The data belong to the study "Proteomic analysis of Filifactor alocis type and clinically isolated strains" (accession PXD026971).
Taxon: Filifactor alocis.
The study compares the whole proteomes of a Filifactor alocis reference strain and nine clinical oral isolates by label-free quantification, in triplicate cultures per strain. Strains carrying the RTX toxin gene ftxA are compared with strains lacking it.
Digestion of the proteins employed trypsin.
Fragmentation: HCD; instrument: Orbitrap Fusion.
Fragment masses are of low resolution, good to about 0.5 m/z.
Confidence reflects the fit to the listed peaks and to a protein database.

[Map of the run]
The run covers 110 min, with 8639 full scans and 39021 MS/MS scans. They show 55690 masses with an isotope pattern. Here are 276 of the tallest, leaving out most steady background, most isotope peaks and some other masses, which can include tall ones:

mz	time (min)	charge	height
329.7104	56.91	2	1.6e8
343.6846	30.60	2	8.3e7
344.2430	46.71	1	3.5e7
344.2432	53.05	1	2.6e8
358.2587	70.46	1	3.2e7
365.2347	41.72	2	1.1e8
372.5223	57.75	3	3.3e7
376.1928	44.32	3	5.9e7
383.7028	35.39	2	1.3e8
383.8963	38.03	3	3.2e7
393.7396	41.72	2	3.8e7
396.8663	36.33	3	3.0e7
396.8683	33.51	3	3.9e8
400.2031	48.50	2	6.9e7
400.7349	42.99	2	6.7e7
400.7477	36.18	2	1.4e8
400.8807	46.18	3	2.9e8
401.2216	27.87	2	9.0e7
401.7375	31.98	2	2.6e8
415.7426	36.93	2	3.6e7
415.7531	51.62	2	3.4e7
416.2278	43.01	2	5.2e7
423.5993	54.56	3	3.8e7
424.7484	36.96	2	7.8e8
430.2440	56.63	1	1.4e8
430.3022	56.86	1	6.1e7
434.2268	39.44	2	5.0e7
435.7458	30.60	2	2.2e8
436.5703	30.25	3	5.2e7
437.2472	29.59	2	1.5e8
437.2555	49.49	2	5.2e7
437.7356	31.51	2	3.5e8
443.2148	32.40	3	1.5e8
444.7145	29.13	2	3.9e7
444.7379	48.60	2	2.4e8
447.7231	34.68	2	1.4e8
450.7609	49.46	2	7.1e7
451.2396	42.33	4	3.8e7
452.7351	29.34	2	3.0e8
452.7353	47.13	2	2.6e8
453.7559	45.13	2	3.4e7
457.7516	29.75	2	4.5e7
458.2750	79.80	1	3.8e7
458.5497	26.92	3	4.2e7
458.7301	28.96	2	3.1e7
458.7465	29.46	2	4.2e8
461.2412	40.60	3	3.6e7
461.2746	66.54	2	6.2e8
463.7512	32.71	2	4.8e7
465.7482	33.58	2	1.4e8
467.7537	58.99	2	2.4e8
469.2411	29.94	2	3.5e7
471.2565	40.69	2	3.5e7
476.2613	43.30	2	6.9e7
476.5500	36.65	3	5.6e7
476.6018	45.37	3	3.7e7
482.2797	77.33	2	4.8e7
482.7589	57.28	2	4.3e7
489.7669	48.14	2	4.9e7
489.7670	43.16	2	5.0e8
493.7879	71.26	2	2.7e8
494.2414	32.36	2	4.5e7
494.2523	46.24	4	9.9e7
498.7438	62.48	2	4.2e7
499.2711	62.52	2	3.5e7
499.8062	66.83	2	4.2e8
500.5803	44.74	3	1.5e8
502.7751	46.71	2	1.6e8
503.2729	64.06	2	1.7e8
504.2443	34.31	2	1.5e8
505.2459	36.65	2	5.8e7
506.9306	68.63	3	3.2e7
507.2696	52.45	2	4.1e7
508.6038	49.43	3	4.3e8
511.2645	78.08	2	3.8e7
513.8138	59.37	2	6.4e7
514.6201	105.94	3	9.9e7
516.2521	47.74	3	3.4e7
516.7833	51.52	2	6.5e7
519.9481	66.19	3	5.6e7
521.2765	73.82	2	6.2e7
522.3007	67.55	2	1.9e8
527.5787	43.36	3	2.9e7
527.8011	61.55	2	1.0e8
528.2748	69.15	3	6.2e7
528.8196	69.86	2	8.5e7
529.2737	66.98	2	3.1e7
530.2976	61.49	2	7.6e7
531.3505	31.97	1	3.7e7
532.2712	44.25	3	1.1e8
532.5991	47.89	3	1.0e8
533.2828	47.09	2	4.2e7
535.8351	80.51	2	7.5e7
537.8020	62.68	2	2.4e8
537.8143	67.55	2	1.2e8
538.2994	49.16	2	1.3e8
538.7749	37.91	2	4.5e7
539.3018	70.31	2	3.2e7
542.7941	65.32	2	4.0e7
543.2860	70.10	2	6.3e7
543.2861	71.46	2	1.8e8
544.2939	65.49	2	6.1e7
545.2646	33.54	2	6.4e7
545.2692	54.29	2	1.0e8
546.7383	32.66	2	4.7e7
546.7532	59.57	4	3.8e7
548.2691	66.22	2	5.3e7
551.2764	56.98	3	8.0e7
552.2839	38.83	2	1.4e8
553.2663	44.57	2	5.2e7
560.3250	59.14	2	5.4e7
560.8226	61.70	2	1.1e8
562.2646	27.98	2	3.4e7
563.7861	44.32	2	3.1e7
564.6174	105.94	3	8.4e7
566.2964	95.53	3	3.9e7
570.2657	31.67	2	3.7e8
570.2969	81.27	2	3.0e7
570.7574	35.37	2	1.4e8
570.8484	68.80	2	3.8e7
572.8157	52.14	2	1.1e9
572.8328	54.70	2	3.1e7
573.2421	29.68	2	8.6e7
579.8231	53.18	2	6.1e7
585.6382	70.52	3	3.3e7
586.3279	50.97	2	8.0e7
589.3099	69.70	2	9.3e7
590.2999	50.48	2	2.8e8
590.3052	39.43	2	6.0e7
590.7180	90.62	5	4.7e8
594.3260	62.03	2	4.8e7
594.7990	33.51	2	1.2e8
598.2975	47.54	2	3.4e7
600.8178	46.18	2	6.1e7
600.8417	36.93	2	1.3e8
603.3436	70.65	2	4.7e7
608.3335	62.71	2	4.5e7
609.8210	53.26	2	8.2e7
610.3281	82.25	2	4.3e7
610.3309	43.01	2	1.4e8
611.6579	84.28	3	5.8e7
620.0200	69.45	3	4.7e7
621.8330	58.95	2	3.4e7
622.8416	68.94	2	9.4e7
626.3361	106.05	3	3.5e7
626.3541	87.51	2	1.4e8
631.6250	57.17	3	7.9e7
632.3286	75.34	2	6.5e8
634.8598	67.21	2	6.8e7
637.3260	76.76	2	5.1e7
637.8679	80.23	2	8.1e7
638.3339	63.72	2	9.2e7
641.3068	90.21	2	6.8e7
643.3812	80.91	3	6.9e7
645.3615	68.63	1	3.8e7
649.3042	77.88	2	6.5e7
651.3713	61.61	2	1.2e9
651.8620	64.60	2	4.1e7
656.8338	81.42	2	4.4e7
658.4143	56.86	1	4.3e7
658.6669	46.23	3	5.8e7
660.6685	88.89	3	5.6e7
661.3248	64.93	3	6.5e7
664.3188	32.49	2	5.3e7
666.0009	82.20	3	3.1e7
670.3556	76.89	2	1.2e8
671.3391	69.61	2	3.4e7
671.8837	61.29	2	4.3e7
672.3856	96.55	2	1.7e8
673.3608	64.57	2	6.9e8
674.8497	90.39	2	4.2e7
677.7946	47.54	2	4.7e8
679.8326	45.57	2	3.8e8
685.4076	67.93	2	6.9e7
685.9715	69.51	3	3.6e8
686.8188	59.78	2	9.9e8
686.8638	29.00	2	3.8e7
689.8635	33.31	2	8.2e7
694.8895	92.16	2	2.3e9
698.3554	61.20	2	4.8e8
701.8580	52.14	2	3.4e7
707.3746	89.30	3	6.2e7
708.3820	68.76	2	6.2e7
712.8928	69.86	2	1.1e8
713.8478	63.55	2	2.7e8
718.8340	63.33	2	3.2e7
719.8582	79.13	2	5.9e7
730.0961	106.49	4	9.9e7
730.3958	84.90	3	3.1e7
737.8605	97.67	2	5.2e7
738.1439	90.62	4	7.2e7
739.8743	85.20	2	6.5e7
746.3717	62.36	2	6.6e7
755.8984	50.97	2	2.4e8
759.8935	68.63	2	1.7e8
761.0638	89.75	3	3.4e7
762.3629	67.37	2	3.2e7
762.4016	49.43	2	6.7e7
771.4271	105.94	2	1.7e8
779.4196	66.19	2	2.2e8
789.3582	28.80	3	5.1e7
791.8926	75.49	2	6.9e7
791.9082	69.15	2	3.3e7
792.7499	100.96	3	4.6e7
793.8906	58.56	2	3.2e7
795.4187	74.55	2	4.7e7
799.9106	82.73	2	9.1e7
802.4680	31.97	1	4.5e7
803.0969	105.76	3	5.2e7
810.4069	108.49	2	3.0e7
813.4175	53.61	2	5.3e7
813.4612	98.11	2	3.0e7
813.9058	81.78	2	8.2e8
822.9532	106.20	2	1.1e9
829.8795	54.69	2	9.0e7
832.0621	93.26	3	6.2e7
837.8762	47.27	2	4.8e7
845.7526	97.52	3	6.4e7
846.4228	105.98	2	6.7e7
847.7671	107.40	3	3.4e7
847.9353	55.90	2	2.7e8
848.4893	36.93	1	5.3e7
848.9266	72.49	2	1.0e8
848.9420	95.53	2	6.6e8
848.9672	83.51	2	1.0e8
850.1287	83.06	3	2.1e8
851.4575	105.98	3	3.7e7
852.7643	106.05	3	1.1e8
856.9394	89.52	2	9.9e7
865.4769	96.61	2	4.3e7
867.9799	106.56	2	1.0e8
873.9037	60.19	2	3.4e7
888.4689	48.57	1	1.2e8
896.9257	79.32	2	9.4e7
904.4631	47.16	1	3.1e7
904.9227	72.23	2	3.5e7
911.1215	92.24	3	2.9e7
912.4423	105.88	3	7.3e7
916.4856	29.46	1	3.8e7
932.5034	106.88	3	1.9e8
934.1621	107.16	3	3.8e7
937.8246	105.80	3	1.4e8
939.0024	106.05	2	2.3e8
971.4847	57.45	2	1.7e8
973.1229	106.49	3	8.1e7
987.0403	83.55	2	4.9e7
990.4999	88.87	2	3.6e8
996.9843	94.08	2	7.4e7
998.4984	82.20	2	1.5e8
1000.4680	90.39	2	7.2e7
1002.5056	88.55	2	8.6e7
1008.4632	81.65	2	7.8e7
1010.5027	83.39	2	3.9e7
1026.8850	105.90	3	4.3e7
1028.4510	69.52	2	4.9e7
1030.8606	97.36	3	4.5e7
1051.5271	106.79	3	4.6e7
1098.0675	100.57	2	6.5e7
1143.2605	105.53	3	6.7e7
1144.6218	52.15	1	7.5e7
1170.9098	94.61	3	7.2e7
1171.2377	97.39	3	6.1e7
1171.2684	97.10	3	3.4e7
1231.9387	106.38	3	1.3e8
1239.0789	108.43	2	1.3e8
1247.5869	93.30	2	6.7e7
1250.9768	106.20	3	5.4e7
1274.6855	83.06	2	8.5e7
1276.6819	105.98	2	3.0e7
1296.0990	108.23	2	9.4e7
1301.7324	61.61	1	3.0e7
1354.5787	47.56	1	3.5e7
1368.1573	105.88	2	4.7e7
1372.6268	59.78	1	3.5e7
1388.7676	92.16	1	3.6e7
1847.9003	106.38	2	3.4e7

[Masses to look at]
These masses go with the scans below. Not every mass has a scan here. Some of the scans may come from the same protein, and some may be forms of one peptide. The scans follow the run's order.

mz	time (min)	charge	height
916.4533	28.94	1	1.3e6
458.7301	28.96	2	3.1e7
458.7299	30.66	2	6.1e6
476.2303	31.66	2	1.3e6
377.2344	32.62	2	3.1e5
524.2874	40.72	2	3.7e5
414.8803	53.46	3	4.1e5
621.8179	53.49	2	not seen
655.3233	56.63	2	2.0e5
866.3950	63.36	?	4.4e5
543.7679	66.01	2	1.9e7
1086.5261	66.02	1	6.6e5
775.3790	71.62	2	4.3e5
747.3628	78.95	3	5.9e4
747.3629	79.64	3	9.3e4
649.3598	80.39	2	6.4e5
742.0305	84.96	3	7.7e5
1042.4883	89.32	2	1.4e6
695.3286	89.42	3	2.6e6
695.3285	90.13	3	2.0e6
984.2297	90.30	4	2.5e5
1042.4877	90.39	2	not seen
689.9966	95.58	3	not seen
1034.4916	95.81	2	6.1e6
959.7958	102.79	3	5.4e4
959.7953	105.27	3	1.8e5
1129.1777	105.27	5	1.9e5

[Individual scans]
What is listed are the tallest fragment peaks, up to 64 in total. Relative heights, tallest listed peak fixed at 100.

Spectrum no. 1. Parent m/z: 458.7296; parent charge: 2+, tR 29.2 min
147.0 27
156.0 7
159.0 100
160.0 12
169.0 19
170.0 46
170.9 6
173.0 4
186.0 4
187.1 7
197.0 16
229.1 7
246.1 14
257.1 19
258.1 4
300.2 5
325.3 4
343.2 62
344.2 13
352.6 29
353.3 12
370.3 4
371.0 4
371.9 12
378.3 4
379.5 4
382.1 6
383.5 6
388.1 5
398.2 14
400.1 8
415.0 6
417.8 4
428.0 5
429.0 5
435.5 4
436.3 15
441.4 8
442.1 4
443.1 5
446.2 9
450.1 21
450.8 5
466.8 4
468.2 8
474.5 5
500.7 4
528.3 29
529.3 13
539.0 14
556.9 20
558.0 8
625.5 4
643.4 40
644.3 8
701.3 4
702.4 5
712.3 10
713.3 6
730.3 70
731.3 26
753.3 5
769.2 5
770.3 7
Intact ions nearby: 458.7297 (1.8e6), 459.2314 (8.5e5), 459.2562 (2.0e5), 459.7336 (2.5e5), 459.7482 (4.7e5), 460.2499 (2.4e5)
Peptide: WSDGQPVK
Conf.: firm
Source protein: ABC transporter, substrate-binding protein, family 5 (HMPREF0389_00804, D6GQ29)
Assigned peaks:
y1 147.0
y3 343.2
y5 528.3
y6 643.4
y7 730.3
b4 446.2
b7 770.3
y2-NH3 229.1
y7-H2O 712.3
b2-NH3 257.1
b3-H2O 371.0
b4-H2O 428.0
b7-NH3 753.3
y2 or a2 246.1
y5 isotope 529.3
y6 isotope 644.3
y7 isotope 731.3

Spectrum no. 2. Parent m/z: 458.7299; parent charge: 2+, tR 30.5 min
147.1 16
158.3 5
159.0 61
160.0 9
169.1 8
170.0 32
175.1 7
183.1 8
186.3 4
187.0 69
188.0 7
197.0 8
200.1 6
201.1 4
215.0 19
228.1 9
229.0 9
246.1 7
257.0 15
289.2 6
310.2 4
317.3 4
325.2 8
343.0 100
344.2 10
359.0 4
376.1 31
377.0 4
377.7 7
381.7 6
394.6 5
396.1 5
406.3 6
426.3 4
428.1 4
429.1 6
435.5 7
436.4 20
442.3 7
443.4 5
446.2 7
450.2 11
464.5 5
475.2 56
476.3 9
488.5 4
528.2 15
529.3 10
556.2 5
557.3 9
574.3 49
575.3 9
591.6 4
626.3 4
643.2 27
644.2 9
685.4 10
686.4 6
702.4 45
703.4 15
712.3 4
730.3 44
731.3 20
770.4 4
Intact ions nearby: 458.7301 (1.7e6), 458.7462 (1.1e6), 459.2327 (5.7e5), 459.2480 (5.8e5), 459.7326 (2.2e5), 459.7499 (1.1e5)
The same precursor as scan 1. The peaks in common include scan 1's b4, b7, y1, y3, y5, y6 and y7.
Peptide: WSDGQPVK
Conf.: firm
Source protein: ABC transporter, substrate-binding protein, family 5 (HMPREF0389_00804, D6GQ29)
Assigned peaks:
y1 147.1
y3 343.0
y5 528.2
y6 643.2
y7 730.3
b4 446.2
b5 574.3
b7 770.4
y2-H2O 228.1
y3-H2O 325.2
y6-NH3 626.3
y7-H2O 712.3
b4-H2O 428.1
b5-H2O 556.2
b5 isotope 575.3
y6 isotope 644.2
y7 isotope 731.3

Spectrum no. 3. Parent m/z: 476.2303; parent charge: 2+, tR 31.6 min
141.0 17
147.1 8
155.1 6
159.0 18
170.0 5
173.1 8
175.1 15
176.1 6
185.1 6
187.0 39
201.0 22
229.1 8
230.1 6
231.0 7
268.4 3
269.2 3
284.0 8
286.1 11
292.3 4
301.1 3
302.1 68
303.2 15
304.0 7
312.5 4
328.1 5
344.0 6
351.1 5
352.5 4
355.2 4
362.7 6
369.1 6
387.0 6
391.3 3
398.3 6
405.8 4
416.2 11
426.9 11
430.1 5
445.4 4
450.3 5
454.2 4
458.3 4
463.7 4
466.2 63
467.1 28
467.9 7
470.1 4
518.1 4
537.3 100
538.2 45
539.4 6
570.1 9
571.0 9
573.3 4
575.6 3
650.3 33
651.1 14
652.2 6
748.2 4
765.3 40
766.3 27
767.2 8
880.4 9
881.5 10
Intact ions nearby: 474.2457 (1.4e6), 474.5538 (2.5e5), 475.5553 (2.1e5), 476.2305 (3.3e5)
Peptide: ADDLAYQR
Conf.: firm
Source protein: Bifunctional protein FolD (folD, D6GST6)
Assigned peaks:
y1 175.1
y2 303.2
y3 466.2
y4 537.3
y5 650.3
y6 765.3
y7 880.4
b2 187.0
b3 302.1
y2-NH3 286.1
b3-H2O 284.0
a2 159.0
y4 isotope 538.2
y5 isotope 651.1

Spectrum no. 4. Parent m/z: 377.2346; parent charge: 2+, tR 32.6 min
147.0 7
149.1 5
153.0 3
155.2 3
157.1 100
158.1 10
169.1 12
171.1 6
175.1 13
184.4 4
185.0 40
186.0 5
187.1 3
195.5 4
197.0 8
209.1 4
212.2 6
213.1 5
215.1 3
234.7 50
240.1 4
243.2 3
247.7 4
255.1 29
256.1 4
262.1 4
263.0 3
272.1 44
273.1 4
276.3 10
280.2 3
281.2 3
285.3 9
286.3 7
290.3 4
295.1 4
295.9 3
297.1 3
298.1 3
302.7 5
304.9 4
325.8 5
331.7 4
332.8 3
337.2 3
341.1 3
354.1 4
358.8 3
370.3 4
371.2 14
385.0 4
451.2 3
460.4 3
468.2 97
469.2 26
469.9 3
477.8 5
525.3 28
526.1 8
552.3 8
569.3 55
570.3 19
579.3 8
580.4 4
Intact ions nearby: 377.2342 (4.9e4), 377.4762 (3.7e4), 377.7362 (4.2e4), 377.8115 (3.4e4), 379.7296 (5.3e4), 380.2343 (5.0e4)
Peptide: AITPVPR
Conf.: firm
Source protein: Bifunctional protein FolD (folD, D6GST6)
Assigned peaks:
y1 175.1
y2 272.1
y3 371.2
y4 468.2
y4^2 234.7
y5 569.3
y5^2 285.3
b2 185.0
b6 579.3
y2-NH3 255.1
y3-NH3 354.1
y4-NH3 451.2
y5-NH3 552.3
y5-H2O^2 276.3
a2 157.1
y4 isotope 469.2
y5 isotope 570.3

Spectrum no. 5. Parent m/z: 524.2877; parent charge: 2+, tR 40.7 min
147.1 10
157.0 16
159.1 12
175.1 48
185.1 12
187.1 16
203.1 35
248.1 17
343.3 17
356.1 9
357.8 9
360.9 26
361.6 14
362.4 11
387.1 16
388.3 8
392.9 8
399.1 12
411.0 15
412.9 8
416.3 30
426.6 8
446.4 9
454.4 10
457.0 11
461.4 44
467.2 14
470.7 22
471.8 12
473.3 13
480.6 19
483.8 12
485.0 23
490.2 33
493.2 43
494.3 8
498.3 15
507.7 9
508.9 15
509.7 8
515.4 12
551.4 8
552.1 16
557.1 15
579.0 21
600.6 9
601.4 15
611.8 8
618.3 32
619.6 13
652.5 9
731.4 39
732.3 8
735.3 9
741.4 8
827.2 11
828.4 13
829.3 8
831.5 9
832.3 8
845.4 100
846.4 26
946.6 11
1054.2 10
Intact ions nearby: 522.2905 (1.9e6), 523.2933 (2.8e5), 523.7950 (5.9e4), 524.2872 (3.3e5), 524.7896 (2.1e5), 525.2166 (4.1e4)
Peptide: TTNLQELTK
Conf.: firm
Source protein: Bifunctional protein FolD (folD, D6GST6)
Assigned peaks:
y1 147.1
y2 248.1
y4 490.2
y5 618.3
y6 731.4
y7 845.4
y8 946.6
b2 203.1
y7-NH3 828.4
b2-H2O 185.1
a2 175.1
prec-H2O^2 515.4
y6 isotope 732.3
y7-NH3 isotope 829.3
y7 isotope 846.4

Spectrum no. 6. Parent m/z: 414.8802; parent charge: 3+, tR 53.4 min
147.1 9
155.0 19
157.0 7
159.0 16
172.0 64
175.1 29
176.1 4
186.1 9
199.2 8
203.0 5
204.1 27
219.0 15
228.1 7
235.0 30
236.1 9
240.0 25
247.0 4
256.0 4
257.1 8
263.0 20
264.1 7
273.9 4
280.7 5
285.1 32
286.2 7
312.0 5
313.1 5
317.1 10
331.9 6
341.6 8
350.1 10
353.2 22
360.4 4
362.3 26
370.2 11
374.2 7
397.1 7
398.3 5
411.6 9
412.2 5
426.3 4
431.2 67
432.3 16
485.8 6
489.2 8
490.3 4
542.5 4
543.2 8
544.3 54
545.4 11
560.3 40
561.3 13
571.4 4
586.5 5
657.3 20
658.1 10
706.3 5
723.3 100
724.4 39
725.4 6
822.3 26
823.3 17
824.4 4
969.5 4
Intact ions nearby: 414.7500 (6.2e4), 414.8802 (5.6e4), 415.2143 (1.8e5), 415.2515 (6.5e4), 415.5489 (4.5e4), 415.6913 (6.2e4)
Peptide: ASDFVYAWKR
Conf.: firm
Source protein: ABC transporter, substrate-binding protein, family 5 (HMPREF0389_00804, D6GQ29)
Assigned peaks:
y1 175.1
y3 489.2
y4 560.3
y4^2 280.7
y5 723.3
y5^2 362.3
y6 822.3
y6^2 411.6
y7 969.5
y9^2 586.5
b3 273.9
y2-H2O 285.1
y5-NH3 706.3
b3-H2O 256.0
y4-NH3 or y8^2 543.2
y4 isotope 561.3
y5 isotope 724.4
y6 isotope 823.3

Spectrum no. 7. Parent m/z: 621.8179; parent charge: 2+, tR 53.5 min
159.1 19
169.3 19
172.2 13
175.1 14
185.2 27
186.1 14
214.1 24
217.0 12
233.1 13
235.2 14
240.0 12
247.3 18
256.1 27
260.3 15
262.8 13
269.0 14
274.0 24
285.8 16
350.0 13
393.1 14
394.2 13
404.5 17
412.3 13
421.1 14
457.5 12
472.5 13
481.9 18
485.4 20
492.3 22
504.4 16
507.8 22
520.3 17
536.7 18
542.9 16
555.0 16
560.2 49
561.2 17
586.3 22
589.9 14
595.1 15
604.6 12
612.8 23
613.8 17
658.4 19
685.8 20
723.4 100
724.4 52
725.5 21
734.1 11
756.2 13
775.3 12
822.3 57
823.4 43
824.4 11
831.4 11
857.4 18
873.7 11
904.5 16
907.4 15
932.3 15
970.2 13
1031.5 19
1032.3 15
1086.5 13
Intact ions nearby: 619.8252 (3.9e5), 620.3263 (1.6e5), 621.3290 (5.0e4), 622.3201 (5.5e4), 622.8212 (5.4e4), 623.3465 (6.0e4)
Same neutral mass as scan 6, at another charge and at about the same time. Shared peaks include that scan's b3, y1, y4, y5, y6 and y9^2.
Peptide: ASDFVYAWKR
Conf.: firm
Source protein: ABC transporter, substrate-binding protein, family 5 (HMPREF0389_00804, D6GQ29)
Assigned peaks:
y1 175.1
y4 560.2
y5 723.4
y6 822.3
y7^2 485.4
y8^2 542.9
y9^2 586.3
b3 274.0
b4 421.1
b5 520.3
b3-H2O 256.1
a4 393.1
prec-H2O^2 612.8
y4 isotope 561.2
y5 isotope 724.4

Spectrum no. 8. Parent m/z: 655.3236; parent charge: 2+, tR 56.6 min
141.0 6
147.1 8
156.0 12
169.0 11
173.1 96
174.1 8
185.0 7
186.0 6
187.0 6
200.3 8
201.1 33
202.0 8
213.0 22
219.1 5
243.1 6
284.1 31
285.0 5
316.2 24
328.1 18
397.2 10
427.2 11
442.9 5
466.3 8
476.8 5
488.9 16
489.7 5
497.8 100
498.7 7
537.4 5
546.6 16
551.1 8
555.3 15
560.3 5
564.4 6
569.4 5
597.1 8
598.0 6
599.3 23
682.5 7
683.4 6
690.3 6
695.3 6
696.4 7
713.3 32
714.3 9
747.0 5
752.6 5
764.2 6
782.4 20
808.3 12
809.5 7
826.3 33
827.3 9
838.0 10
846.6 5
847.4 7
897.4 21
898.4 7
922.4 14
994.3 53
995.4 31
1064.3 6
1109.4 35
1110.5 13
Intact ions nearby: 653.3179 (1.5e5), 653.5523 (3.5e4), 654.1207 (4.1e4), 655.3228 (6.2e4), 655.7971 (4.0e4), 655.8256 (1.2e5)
Peptide: SIDPALNTAVDGH
Conf.: firm
Source protein: ABC transporter, substrate-binding protein, family 5 (HMPREF0389_00804, D6GQ29)
Assigned peaks:
y1 156.0
y2 213.0
y3 328.1
y4 427.2
y6 599.3
y7 713.3
y8 826.3
y9 897.4
y10 994.3
y10^2 497.8
y11 1109.4
y11^2 555.3
b2 201.1
b3 316.2
y7-H2O 695.3
y8-H2O 808.3
y10-H2O^2 488.9
b5-H2O 466.3
a2 173.1
y7 isotope 714.3
y8-H2O isotope 809.5
y8 isotope 827.3
y9 isotope 898.4
y10 isotope 995.4
y11 isotope 1110.5

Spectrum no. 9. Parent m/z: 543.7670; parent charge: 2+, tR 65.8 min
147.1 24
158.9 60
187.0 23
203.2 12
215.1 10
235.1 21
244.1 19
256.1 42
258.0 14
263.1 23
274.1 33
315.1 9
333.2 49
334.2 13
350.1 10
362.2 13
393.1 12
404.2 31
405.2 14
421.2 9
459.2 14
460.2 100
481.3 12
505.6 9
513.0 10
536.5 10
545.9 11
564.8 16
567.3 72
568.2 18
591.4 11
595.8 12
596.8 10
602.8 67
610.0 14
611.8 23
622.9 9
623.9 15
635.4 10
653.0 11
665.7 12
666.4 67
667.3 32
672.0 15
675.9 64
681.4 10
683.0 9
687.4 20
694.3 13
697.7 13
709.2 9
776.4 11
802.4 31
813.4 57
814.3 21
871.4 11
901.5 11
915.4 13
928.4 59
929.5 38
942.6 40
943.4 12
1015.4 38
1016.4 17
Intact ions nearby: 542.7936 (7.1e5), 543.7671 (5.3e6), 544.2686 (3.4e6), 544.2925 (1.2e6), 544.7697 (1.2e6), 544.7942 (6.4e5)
Relative to scan 6, the neutral mass is about 156.10 Da lighter. Recurring here: that scan's b3. Shifted by that mass: that scan's y3 to 333.2 (y2 here), y4 to 404.2 (y3 here), y5 to 567.3 (y4 here), y6 to 666.4 (y5 here), y7 to 813.4 (y6 here).
Peptide: ASDFVYAWK
Conf.: firm
Source protein: ABC transporter, substrate-binding protein, family 5 (HMPREF0389_00804, D6GQ29)
Assigned peaks:
y1 147.1
y2 333.2
y3 404.2
y4 567.3
y5 666.4
y6 813.4
y7 928.4
y8 1015.4
b3 274.1
b4 421.2
y2-H2O 315.1
b3-H2O 256.1
a4 393.1
y4 isotope 568.2
y5 isotope 667.3
y6 isotope 814.3
y7 isotope 929.5
y8 isotope 1016.4

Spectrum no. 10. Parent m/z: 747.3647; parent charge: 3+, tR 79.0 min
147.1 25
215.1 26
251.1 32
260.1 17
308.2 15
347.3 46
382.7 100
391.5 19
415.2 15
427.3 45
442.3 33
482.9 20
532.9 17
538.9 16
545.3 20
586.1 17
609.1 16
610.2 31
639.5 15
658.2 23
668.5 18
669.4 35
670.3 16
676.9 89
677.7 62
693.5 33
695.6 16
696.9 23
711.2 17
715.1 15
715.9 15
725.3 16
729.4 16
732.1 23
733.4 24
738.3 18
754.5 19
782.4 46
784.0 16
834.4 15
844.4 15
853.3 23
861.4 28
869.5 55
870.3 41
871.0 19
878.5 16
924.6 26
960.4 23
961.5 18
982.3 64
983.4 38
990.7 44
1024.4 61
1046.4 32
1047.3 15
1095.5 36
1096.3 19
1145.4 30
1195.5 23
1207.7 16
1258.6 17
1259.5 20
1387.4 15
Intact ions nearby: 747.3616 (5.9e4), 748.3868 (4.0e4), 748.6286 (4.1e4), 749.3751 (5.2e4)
Peptide: RAVDPATAAEYAYQM[Oxidation]YYLK
Conf.: firm
Source protein: ABC transporter, substrate-binding protein, family 5 (HMPREF0389_00804, D6GQ29)
Assigned peaks:
y1 147.1
y2 260.1
y4 586.1
y5 733.4
y6 861.4
y7 1024.4
y8 1095.5
y9 1258.6
y10 1387.4
b4 442.3
b6 610.2
b7 711.2
b8 782.4
b9 853.3
b9^2 427.3
b10 982.3
b11 1145.4
b12^2 609.1
b14^2 754.5
b17^2 990.7
y6-NH3 844.4
b10-H2O^2 482.9
b10 isotope 983.4
y8 isotope 1096.3

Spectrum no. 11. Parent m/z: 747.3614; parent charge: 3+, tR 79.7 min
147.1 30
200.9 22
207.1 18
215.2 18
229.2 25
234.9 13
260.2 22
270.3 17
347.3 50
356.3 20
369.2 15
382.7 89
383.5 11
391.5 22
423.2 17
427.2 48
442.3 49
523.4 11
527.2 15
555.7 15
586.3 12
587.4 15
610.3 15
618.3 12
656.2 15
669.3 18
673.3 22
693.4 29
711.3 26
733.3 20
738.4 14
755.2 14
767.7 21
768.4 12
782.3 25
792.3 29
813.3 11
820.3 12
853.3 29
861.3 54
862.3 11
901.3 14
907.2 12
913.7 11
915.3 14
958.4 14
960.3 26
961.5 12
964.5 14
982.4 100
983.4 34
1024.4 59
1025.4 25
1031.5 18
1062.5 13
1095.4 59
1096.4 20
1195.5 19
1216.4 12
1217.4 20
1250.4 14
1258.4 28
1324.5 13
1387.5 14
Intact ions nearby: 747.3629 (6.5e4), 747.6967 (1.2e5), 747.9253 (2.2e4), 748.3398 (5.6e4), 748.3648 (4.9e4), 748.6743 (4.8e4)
The same precursor as scan 10. Recurring here: that scan's y2, y4, y5, y6, y7, y8, y9 and y10.
Peptide: RAVDPATAAEYAYQM[Oxidation]YYLK
Conf.: firm
Source protein: ABC transporter, substrate-binding protein, family 5 (HMPREF0389_00804, D6GQ29)
Assigned peaks:
y1 147.1
y2 260.2
y3 423.2
y4 586.3
y5 733.3
y6 861.3
y7 1024.4
y8 1095.4
y9 1258.4
y10 1387.5
b4 442.3
b5^2 270.3
b6 610.3
b7 711.3
b7^2 356.3
b8 782.3
b9 853.3
b9^2 427.2
b10 982.4
b12 1216.4
b10-H2O 964.5
y6 isotope 862.3
b10 isotope 983.4
y7 isotope 1025.4
y8 isotope 1096.4

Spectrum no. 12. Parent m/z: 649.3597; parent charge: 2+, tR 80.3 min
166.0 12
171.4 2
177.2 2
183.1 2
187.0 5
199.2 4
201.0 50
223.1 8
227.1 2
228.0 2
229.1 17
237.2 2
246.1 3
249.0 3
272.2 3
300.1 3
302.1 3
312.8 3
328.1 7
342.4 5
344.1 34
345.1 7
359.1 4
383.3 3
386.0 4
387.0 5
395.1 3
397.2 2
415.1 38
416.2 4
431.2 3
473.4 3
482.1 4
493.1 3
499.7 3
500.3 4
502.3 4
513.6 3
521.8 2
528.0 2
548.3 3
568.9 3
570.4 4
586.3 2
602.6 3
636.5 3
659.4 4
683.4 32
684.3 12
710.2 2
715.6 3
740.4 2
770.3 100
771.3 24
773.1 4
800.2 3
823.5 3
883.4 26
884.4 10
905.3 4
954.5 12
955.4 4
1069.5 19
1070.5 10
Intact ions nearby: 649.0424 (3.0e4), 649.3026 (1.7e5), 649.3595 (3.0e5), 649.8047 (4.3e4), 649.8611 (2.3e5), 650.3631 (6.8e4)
Peptide: DIDAISPINIAR
Conf.: firm
Source protein: Bifunctional protein FolD (folD, D6GST6)
Assigned peaks:
y2 246.1
y3 359.1
y5 586.3
y6 683.4
y7 770.3
y8 883.4
y9 954.5
y10 1069.5
b2 229.1
b3 344.1
b4 415.1
b4-H2O 397.2
a2 201.0
a4 387.0
a5 500.3
b4 isotope 416.2
y6 isotope 684.3
y7 isotope 771.3
y8 isotope 884.4
y9 isotope 955.4
y10 isotope 1070.5

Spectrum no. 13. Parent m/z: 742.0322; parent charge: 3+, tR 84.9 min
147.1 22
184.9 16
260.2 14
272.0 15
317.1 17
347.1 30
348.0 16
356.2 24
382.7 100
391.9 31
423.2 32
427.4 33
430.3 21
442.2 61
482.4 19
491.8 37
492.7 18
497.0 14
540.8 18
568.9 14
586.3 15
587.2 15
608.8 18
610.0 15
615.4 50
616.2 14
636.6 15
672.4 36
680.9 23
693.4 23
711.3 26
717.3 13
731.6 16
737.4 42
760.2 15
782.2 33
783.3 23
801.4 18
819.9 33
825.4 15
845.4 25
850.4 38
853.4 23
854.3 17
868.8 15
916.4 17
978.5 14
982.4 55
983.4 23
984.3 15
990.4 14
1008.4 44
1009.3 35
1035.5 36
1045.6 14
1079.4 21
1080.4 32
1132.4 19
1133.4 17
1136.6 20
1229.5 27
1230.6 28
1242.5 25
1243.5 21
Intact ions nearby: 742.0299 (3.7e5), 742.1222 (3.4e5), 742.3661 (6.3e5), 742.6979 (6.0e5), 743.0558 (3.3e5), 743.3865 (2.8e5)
Compared with scan 11, the neutral mass is about 15.99 Da lighter. Recurring here: that scan's b8, b9, b9^2, b10, y1, y2, y3 and y4. Moved by the same mass: that scan's y5 to 717.3, y6 to 845.4, y7 to 1008.4, y8 to 1079.4, y9 to 1242.5.
Peptide: RAVDPATAAEYAYQMYYLK
Conf.: firm
Source protein: ABC transporter, substrate-binding protein, family 5 (HMPREF0389_00804, D6GQ29)
Assigned peaks:
y1 147.1
y2 260.2
y3 423.2
y4 586.3
y5 717.3
y6 845.4
y7 1008.4
y8 1079.4
y9 1242.5
b4 442.2
b7 711.3
b7^2 356.2
b8 782.2
b8^2 391.9
b9 853.4
b9^2 427.4
b10 982.4
b10^2 491.8
b12^2 608.8
b15^2 819.9
b7-H2O 693.4
b10 isotope 983.4
y7 isotope 1009.3
y9 isotope 1243.5

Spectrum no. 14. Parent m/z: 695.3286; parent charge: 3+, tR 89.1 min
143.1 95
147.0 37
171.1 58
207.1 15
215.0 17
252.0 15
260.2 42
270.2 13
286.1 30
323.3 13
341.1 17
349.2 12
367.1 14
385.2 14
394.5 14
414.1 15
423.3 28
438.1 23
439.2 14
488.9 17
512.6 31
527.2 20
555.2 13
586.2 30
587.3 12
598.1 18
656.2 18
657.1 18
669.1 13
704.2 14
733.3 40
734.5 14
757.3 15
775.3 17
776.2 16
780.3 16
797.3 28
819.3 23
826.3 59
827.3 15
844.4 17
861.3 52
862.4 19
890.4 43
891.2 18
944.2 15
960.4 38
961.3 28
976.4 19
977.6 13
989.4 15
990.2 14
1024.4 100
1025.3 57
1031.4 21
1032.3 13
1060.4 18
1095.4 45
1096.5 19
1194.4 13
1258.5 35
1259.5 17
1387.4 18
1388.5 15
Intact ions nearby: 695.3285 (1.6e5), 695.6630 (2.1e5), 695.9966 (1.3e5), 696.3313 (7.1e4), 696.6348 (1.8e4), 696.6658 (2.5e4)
Against scan 11, the neutral mass is about 156.10 Da lighter. Shared peaks include that scan's y3, y4, y5, y6, y7, y8, y9 and y10. Shifted by that mass: scan 11's b4 to 286.1 (b3 here), b7 to 555.2 (b6 here), b10 to 826.3 (b9 here), b12 to 1060.4 (b11 here).
Peptide: AVDPATAAEYAYQM[Oxidation]YYLK
Conf.: firm
Source protein: ABC transporter, substrate-binding protein, family 5 (HMPREF0389_00804, D6GQ29)
Assigned peaks:
y1 147.0
y2 260.2
y3 423.3
y4 586.2
y5 733.3
y5^2 367.1
y6 861.3
y7 1024.4
y7^2 512.6
y8 1095.4
y9 1258.5
y10 1387.4
b2 171.1
b3 286.1
b6 555.2
b9 826.3
b9^2 414.1
b10 989.4
b11 1060.4
y6-NH3 844.4
b17-H2O^2 960.4
a2 143.1
a6 527.2
y4 isotope 587.3
y5 isotope 734.5
b9 isotope 827.3
y6 isotope 862.4
y7 isotope 1025.3
y8 isotope 1096.5
y9 isotope 1259.5
y10 isotope 1388.5

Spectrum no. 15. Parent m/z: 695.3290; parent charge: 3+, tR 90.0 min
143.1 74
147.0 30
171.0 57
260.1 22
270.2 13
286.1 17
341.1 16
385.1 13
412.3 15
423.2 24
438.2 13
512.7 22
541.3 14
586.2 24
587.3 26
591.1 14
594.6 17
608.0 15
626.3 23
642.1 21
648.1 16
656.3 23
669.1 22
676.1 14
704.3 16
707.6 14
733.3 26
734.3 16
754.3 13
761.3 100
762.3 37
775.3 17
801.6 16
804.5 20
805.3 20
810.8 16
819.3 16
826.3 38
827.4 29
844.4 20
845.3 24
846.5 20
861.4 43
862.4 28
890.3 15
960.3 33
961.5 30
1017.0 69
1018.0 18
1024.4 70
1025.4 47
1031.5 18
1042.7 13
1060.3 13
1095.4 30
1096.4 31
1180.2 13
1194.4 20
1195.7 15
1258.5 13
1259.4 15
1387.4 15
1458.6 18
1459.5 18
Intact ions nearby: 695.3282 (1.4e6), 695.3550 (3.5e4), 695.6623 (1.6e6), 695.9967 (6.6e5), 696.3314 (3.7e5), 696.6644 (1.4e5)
The same precursor as scan 14. Recurring here: scan 14's y4, y5, y6, y7, y7^2, y8, y9 and y10.
Peptide: AVDPATAAEYAYQM[Oxidation]YYLK
Conf.: firm
Source protein: ABC transporter, substrate-binding protein, family 5 (HMPREF0389_00804, D6GQ29)
Assigned peaks:
y1 147.0
y2 260.1
y3 423.2
y4 586.2
y5 733.3
y6 861.4
y7 1024.4
y7^2 512.7
y8 1095.4
y9 1258.5
y10 1387.4
y11 1458.6
b2 171.0
b3 286.1
b7 626.3
b9 826.3
y6-NH3 844.4
b17-H2O^2 960.3
a2 143.1
y5 isotope 734.3
y6 isotope 862.4
y7 isotope 1025.4
y11 isotope 1459.5

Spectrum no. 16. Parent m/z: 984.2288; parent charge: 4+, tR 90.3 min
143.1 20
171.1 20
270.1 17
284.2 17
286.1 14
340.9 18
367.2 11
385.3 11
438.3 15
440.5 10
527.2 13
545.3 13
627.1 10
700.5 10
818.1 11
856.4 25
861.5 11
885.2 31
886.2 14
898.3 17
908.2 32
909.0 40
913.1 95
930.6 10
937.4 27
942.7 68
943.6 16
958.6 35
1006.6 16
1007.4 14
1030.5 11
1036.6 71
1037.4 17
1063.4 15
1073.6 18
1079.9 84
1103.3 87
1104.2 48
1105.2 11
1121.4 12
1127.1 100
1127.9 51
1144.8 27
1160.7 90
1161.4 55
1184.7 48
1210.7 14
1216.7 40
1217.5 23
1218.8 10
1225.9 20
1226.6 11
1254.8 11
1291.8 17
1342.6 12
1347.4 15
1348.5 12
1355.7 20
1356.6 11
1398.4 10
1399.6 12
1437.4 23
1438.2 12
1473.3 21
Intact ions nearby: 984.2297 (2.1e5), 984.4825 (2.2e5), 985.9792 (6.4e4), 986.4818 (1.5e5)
Peptide: AVDPATAAEYAYQMYYLKNGEAINN[Deamidated]GEKPVDELGVK picked at isotope +1
Conf.: tentative
Other candidates: AVDPATAAEYAYQMYYLKNGEAIN[Deamidated]NGEKPVDELGVK picked at isotope +1 (speculative); AVDPATAAEYAYQMYYLKN[Deamidated]GEAINNGEKPVDELGVK picked at isotope +1 (speculative)
Source protein: ABC transporter, substrate-binding protein, family 5 (HMPREF0389_00804, D6GQ29), if the peptide is right
Assigned peaks, taking the likeliest candidate:
y5 545.3
y8 856.4
y13 1399.6
y13^2 700.5
y18^2 942.7
y19^2 1006.6
y20^2 1063.4
y21^2 1144.8
y22^3 818.1
y23^2 1291.8
y23^3 861.5
y24^2 1355.7
y25^2 1437.4
y25^3 958.6
y27^3 1036.6
y28^3 1079.9
y29^3 1103.3
y30^3 1127.1
y31^3 1160.7
y32^3 1184.7
y33^3 1216.7
b2 171.1
b3 286.1
a2 143.1
a6 or y5-H2O 527.2
b19-H2O^2 or y28-H2O^3 1073.6

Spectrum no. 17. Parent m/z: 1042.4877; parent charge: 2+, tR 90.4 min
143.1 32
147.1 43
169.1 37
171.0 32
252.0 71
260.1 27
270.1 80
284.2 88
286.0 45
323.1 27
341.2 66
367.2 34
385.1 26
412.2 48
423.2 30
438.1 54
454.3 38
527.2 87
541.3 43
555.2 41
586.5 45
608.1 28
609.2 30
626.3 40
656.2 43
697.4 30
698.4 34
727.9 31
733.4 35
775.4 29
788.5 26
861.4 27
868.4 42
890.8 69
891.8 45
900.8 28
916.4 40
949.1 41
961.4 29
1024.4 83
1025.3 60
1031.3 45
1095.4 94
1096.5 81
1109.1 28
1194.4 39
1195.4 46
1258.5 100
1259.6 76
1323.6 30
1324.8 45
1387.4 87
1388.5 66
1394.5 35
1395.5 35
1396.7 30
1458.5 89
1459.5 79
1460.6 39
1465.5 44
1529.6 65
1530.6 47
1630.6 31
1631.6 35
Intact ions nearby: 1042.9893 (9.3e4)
The same neutral mass as scan 14, at another charge. The peaks in common include that scan's y2, y3, y5, y6, y7, y8, y9 and y10.
Peptide: AVDPATAAEYAYQM[Oxidation]YYLK
Conf.: firm
Source protein: ABC transporter, substrate-binding protein, family 5 (HMPREF0389_00804, D6GQ29)
Assigned peaks:
y1 147.1
y2 260.1
y3 423.2
y5 733.4
y6 861.4
y7 1024.4
y8 1095.4
y9 1258.5
y10 1387.4
y11 1458.5
y12 1529.6
y13 1630.6
b2 171.0
b3 286.0
b5 454.3
b6 555.2
b7 626.3
b8 697.4
b7-H2O 608.1
a2 143.1
a6 527.2
a10 961.4
a13 1323.6
y7 isotope 1025.3
y8 isotope 1096.5
y9 isotope 1259.6
y10 isotope 1388.5
y11 isotope 1459.5
y12 isotope 1530.6
y13 isotope 1631.6

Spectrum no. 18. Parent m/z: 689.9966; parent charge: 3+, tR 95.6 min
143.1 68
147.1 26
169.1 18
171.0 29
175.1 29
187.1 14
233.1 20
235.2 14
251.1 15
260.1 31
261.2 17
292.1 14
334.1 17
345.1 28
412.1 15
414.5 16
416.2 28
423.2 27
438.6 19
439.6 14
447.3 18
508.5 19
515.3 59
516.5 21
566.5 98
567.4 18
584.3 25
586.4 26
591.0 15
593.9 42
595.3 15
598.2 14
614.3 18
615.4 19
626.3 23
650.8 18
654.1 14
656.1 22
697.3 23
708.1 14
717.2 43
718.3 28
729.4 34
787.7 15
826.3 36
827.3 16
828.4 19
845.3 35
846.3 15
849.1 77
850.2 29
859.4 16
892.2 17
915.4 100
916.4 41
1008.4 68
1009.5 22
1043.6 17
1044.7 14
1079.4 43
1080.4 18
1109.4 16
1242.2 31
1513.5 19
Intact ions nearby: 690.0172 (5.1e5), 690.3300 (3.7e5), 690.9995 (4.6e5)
Against scan 17, the neutral mass is about 15.99 Da lighter. Recurring here: scan 17's b2, b7, b8, y1, y2 and y3. Moved by the same mass: scan 17's y5 to 717.2, y6 to 845.3, y7 to 1008.4, y8 to 1079.4, y9 to 1242.2.
Peptide: AVDPATAAEYAYQMYYLK
Conf.: firm
Source protein: ABC transporter, substrate-binding protein, family 5 (HMPREF0389_00804, D6GQ29)
Assigned peaks:
y1 147.1
y2 260.1
y3 423.2
y4 586.4
y5 717.2
y6 845.3
y7 1008.4
y8 1079.4
y9 1242.2
y12 1513.5
y15^2 892.2
b2 171.0
b7 626.3
b8 697.3
b9 826.3
y6-NH3 828.4
a2 143.1
y6 isotope 846.3
y7 isotope 1009.5
y8 isotope 1080.4

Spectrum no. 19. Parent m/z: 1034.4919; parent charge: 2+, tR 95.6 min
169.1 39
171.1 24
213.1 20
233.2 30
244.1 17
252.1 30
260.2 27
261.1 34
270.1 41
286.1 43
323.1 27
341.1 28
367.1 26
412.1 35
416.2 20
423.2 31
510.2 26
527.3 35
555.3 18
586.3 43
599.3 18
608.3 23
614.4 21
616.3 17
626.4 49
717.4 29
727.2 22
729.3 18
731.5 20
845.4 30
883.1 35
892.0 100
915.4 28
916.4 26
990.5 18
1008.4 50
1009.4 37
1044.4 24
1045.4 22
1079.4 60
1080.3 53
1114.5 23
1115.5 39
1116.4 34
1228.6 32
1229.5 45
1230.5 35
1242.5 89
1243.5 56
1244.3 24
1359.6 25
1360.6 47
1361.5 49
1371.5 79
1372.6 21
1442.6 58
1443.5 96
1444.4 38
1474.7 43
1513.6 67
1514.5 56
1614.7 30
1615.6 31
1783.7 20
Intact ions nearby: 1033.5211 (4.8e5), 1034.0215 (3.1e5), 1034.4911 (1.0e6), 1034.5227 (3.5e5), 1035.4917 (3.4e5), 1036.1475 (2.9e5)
The same neutral mass as scan 18, in a different charge state and at about the same time. The peaks in common include scan 18's y4, y5, y6, y7, y8, y9, y12 and y15^2.
Peptide: AVDPATAAEYAYQMYYLK
Conf.: firm
Source protein: ABC transporter, substrate-binding protein, family 5 (HMPREF0389_00804, D6GQ29)
Assigned peaks:
y2 260.2
y3 423.2
y4 586.3
y5 717.4
y6 845.4
y7 1008.4
y8 1079.4
y9 1242.5
y10 1371.5
y11 1442.6
y12 1513.6
y13 1614.7
y15^2 892.0
b2 171.1
b3 286.1
b6 555.3
b7 626.4
b7-H2O 608.3
y7 isotope 1009.4
y9 isotope 1243.5
y10 isotope 1372.6
y12 isotope 1514.5
y13 isotope 1615.6

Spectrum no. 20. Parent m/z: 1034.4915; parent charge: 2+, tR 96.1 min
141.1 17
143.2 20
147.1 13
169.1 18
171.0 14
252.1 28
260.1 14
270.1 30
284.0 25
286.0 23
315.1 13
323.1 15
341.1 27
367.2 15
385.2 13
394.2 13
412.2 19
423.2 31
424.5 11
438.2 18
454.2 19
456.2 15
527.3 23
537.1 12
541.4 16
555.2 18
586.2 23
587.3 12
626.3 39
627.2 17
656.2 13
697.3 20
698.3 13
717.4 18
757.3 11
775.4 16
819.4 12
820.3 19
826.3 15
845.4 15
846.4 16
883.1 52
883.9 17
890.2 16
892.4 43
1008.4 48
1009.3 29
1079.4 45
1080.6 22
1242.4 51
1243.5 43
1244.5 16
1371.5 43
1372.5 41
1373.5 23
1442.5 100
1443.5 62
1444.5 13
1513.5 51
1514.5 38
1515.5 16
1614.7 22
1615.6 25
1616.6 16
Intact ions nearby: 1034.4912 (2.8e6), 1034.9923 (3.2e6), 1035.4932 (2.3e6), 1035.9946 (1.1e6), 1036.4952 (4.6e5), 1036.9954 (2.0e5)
The same neutral mass as scan 18, at another charge and at about the same time. Recurring here: scan 18's y4, y5, y6, y7, y8, y9, y12 and y15^2.
Peptide: AVDPATAAEYAYQMYYLK
Conf.: firm
Source protein: ABC transporter, substrate-binding protein, family 5 (HMPREF0389_00804, D6GQ29)
Assigned peaks:
y1 147.1
y2 260.1
y3 423.2
y4 586.2
y5 717.4
y6 845.4
y7 1008.4
y8 1079.4
y9 1242.4
y10 1371.5
y11 1442.5
y12 1513.5
y12^2 757.3
y13 1614.7
y15^2 892.4
b2 171.0
b3 286.0
b5 454.2
b6 555.2
b7 626.3
b8 697.3
b9 826.3
b6-H2O 537.1
a6 527.3
b7 isotope 627.2
y7 isotope 1009.3
y8 isotope 1080.6
y9 isotope 1243.5
y10 isotope 1372.5
y11 isotope 1443.5
y12 isotope 1514.5
y13 isotope 1615.6

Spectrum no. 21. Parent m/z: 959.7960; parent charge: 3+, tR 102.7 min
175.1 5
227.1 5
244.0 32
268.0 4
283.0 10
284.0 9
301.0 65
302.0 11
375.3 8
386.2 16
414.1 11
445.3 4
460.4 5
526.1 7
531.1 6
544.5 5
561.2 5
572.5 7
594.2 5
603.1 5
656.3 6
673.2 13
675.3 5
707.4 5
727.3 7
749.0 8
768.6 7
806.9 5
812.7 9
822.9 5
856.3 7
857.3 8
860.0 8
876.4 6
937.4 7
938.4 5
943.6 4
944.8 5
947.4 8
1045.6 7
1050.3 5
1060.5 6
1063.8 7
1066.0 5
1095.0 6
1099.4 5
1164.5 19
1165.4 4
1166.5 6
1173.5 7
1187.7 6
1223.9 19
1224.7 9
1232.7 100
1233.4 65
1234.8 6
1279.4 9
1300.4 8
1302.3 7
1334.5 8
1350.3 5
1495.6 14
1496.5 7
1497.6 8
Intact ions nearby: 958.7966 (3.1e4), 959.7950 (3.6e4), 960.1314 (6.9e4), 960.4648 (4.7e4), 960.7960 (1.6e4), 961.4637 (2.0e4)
Peptide: DQGIPGIAESWDISEDNLTYTFHLR
Conf.: firm
Source protein: ABC transporter, substrate-binding protein, family 5 (HMPREF0389_00804, D6GQ29)
Assigned peaks:
y1 175.1
y5 673.2
y7 937.4
y9 1164.5
y10 1279.4
y12 1495.6
y18^2 1099.4
y21^2 1232.7
b2 244.0
b3 301.0
b4 414.1
b16^2 857.3
y5-NH3 656.3
b3-H2O 283.0
a4 386.2
y21-NH3^2 or y21-H2O^2 1223.9
y7 isotope 938.4
y9 isotope 1165.4
y12 isotope 1496.5

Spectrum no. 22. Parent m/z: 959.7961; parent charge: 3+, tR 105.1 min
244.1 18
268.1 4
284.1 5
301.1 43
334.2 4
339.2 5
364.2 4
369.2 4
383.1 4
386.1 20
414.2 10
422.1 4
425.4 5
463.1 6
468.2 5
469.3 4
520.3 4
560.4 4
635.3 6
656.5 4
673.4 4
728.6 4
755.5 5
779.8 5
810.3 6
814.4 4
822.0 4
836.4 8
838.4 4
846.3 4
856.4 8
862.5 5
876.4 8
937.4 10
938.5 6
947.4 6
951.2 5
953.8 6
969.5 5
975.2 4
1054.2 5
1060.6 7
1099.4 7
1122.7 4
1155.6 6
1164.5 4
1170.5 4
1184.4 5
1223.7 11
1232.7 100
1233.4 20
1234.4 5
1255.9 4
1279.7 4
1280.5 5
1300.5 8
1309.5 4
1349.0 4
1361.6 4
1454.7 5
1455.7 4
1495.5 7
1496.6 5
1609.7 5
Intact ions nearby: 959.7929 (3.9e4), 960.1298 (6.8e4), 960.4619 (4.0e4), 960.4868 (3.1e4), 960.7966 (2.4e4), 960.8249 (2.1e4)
Same precursor as scan 21, but 2 min later. Shared peaks include that scan's b2, b3, b4, y5, y7, y9, y10 and y21^2.
Peptide: DQGIPGIAESWDISEDNLTYTFHLR
Conf.: firm
Source protein: ABC transporter, substrate-binding protein, family 5 (HMPREF0389_00804, D6GQ29)
Assigned peaks:
y5 673.4
y6 836.4
y7 937.4
y9 1164.5
y10 1279.7
y14^2 862.5
y19^2 1155.6
y21^2 1232.7
b2 244.1
b3 301.1
b4 414.2
b12^2 635.3
y21-H2O^2 1223.7
b3-NH3 284.1
a4 386.1
y7 isotope 938.5

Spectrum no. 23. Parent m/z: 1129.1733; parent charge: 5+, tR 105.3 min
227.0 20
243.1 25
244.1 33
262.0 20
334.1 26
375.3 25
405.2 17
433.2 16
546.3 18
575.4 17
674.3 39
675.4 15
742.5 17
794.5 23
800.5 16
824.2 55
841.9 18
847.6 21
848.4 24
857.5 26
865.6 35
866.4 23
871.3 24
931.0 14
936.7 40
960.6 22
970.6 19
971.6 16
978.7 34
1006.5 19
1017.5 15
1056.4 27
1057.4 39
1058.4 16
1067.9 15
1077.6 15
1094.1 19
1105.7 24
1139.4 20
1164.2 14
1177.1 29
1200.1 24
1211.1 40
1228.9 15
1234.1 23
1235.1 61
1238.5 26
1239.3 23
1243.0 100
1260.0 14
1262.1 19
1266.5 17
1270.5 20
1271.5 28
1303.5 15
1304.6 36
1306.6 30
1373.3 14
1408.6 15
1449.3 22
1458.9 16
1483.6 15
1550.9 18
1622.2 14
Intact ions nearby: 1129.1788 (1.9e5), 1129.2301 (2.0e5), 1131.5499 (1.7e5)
Peptide: none found

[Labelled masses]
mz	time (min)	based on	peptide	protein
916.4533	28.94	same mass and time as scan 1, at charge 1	WSDGQPVK	ABC transporter, substrate-binding protein, family 5 (D6GQ29)
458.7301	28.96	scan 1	WSDGQPVK	ABC transporter, substrate-binding protein, family 5 (D6GQ29)
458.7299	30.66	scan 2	WSDGQPVK	ABC transporter, substrate-binding protein, family 5 (D6GQ29)
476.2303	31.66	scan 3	ADDLAYQR	folD
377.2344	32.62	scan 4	AITPVPR	folD
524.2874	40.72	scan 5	TTNLQELTK	folD
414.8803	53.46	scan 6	ASDFVYAWKR	ABC transporter, substrate-binding protein, family 5 (D6GQ29)
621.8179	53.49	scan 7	ASDFVYAWKR	ABC transporter, substrate-binding protein, family 5 (D6GQ29)
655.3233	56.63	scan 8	SIDPALNTAVDGH	ABC transporter, substrate-binding protein, family 5 (D6GQ29)
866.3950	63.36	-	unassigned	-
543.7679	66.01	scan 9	ASDFVYAWK	ABC transporter, substrate-binding protein, family 5 (D6GQ29)
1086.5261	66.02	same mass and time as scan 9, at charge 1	ASDFVYAWK	ABC transporter, substrate-binding protein, family 5 (D6GQ29)
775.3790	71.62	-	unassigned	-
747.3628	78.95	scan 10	RAVDPATAAEYAYQM[Oxidation]YYLK	ABC transporter, substrate-binding protein, family 5 (D6GQ29)
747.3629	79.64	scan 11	RAVDPATAAEYAYQM[Oxidation]YYLK	ABC transporter, substrate-binding protein, family 5 (D6GQ29)
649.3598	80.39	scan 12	DIDAISPINIAR	folD
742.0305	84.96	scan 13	RAVDPATAAEYAYQMYYLK	ABC transporter, substrate-binding protein, family 5 (D6GQ29)
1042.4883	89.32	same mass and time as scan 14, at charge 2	AVDPATAAEYAYQM[Oxidation]YYLK	ABC transporter, substrate-binding protein, family 5 (D6GQ29)
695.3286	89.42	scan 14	AVDPATAAEYAYQM[Oxidation]YYLK	ABC transporter, substrate-binding protein, family 5 (D6GQ29)
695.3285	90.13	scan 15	AVDPATAAEYAYQM[Oxidation]YYLK	ABC transporter, substrate-binding protein, family 5 (D6GQ29)
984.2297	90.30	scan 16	AVDPATAAEYAYQMYYLKNGEAINN[Deamidated]GEKPVDELGVK picked at isotope +1 (only a guess)	ABC transporter, substrate-binding protein, family 5 (D6GQ29), if the peptide is right
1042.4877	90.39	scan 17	AVDPATAAEYAYQM[Oxidation]YYLK	ABC transporter, substrate-binding protein, family 5 (D6GQ29)
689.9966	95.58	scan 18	AVDPATAAEYAYQMYYLK	ABC transporter, substrate-binding protein, family 5 (D6GQ29)
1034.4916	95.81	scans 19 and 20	AVDPATAAEYAYQMYYLK	ABC transporter, substrate-binding protein, family 5 (D6GQ29)
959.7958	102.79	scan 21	DQGIPGIAESWDISEDNLTYTFHLR	ABC transporter, substrate-binding protein, family 5 (D6GQ29)
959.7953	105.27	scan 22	DQGIPGIAESWDISEDNLTYTFHLR	ABC transporter, substrate-binding protein, family 5 (D6GQ29)
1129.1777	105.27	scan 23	unassigned	-

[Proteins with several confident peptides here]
- Scans 1, 2, 6, 7, 8, 9, 10, 11, 13, 14, 15, 17, 18, 19, 20, 21 and 22: 7 peptides of ABC transporter, substrate-binding protein, family 5 (HMPREF0389_00804, D6GQ29). These scans cover residues 49-61, 78-102 and 106-141 of its 543 residues. Scan 16 may belong here too.
- Scans 3, 4, 5 and 12: 4 peptides of Bifunctional protein FolD (folD, D6GST6). These scans cover residues 55-62, 129-140, 203-211 and 265-271 of its 296 residues.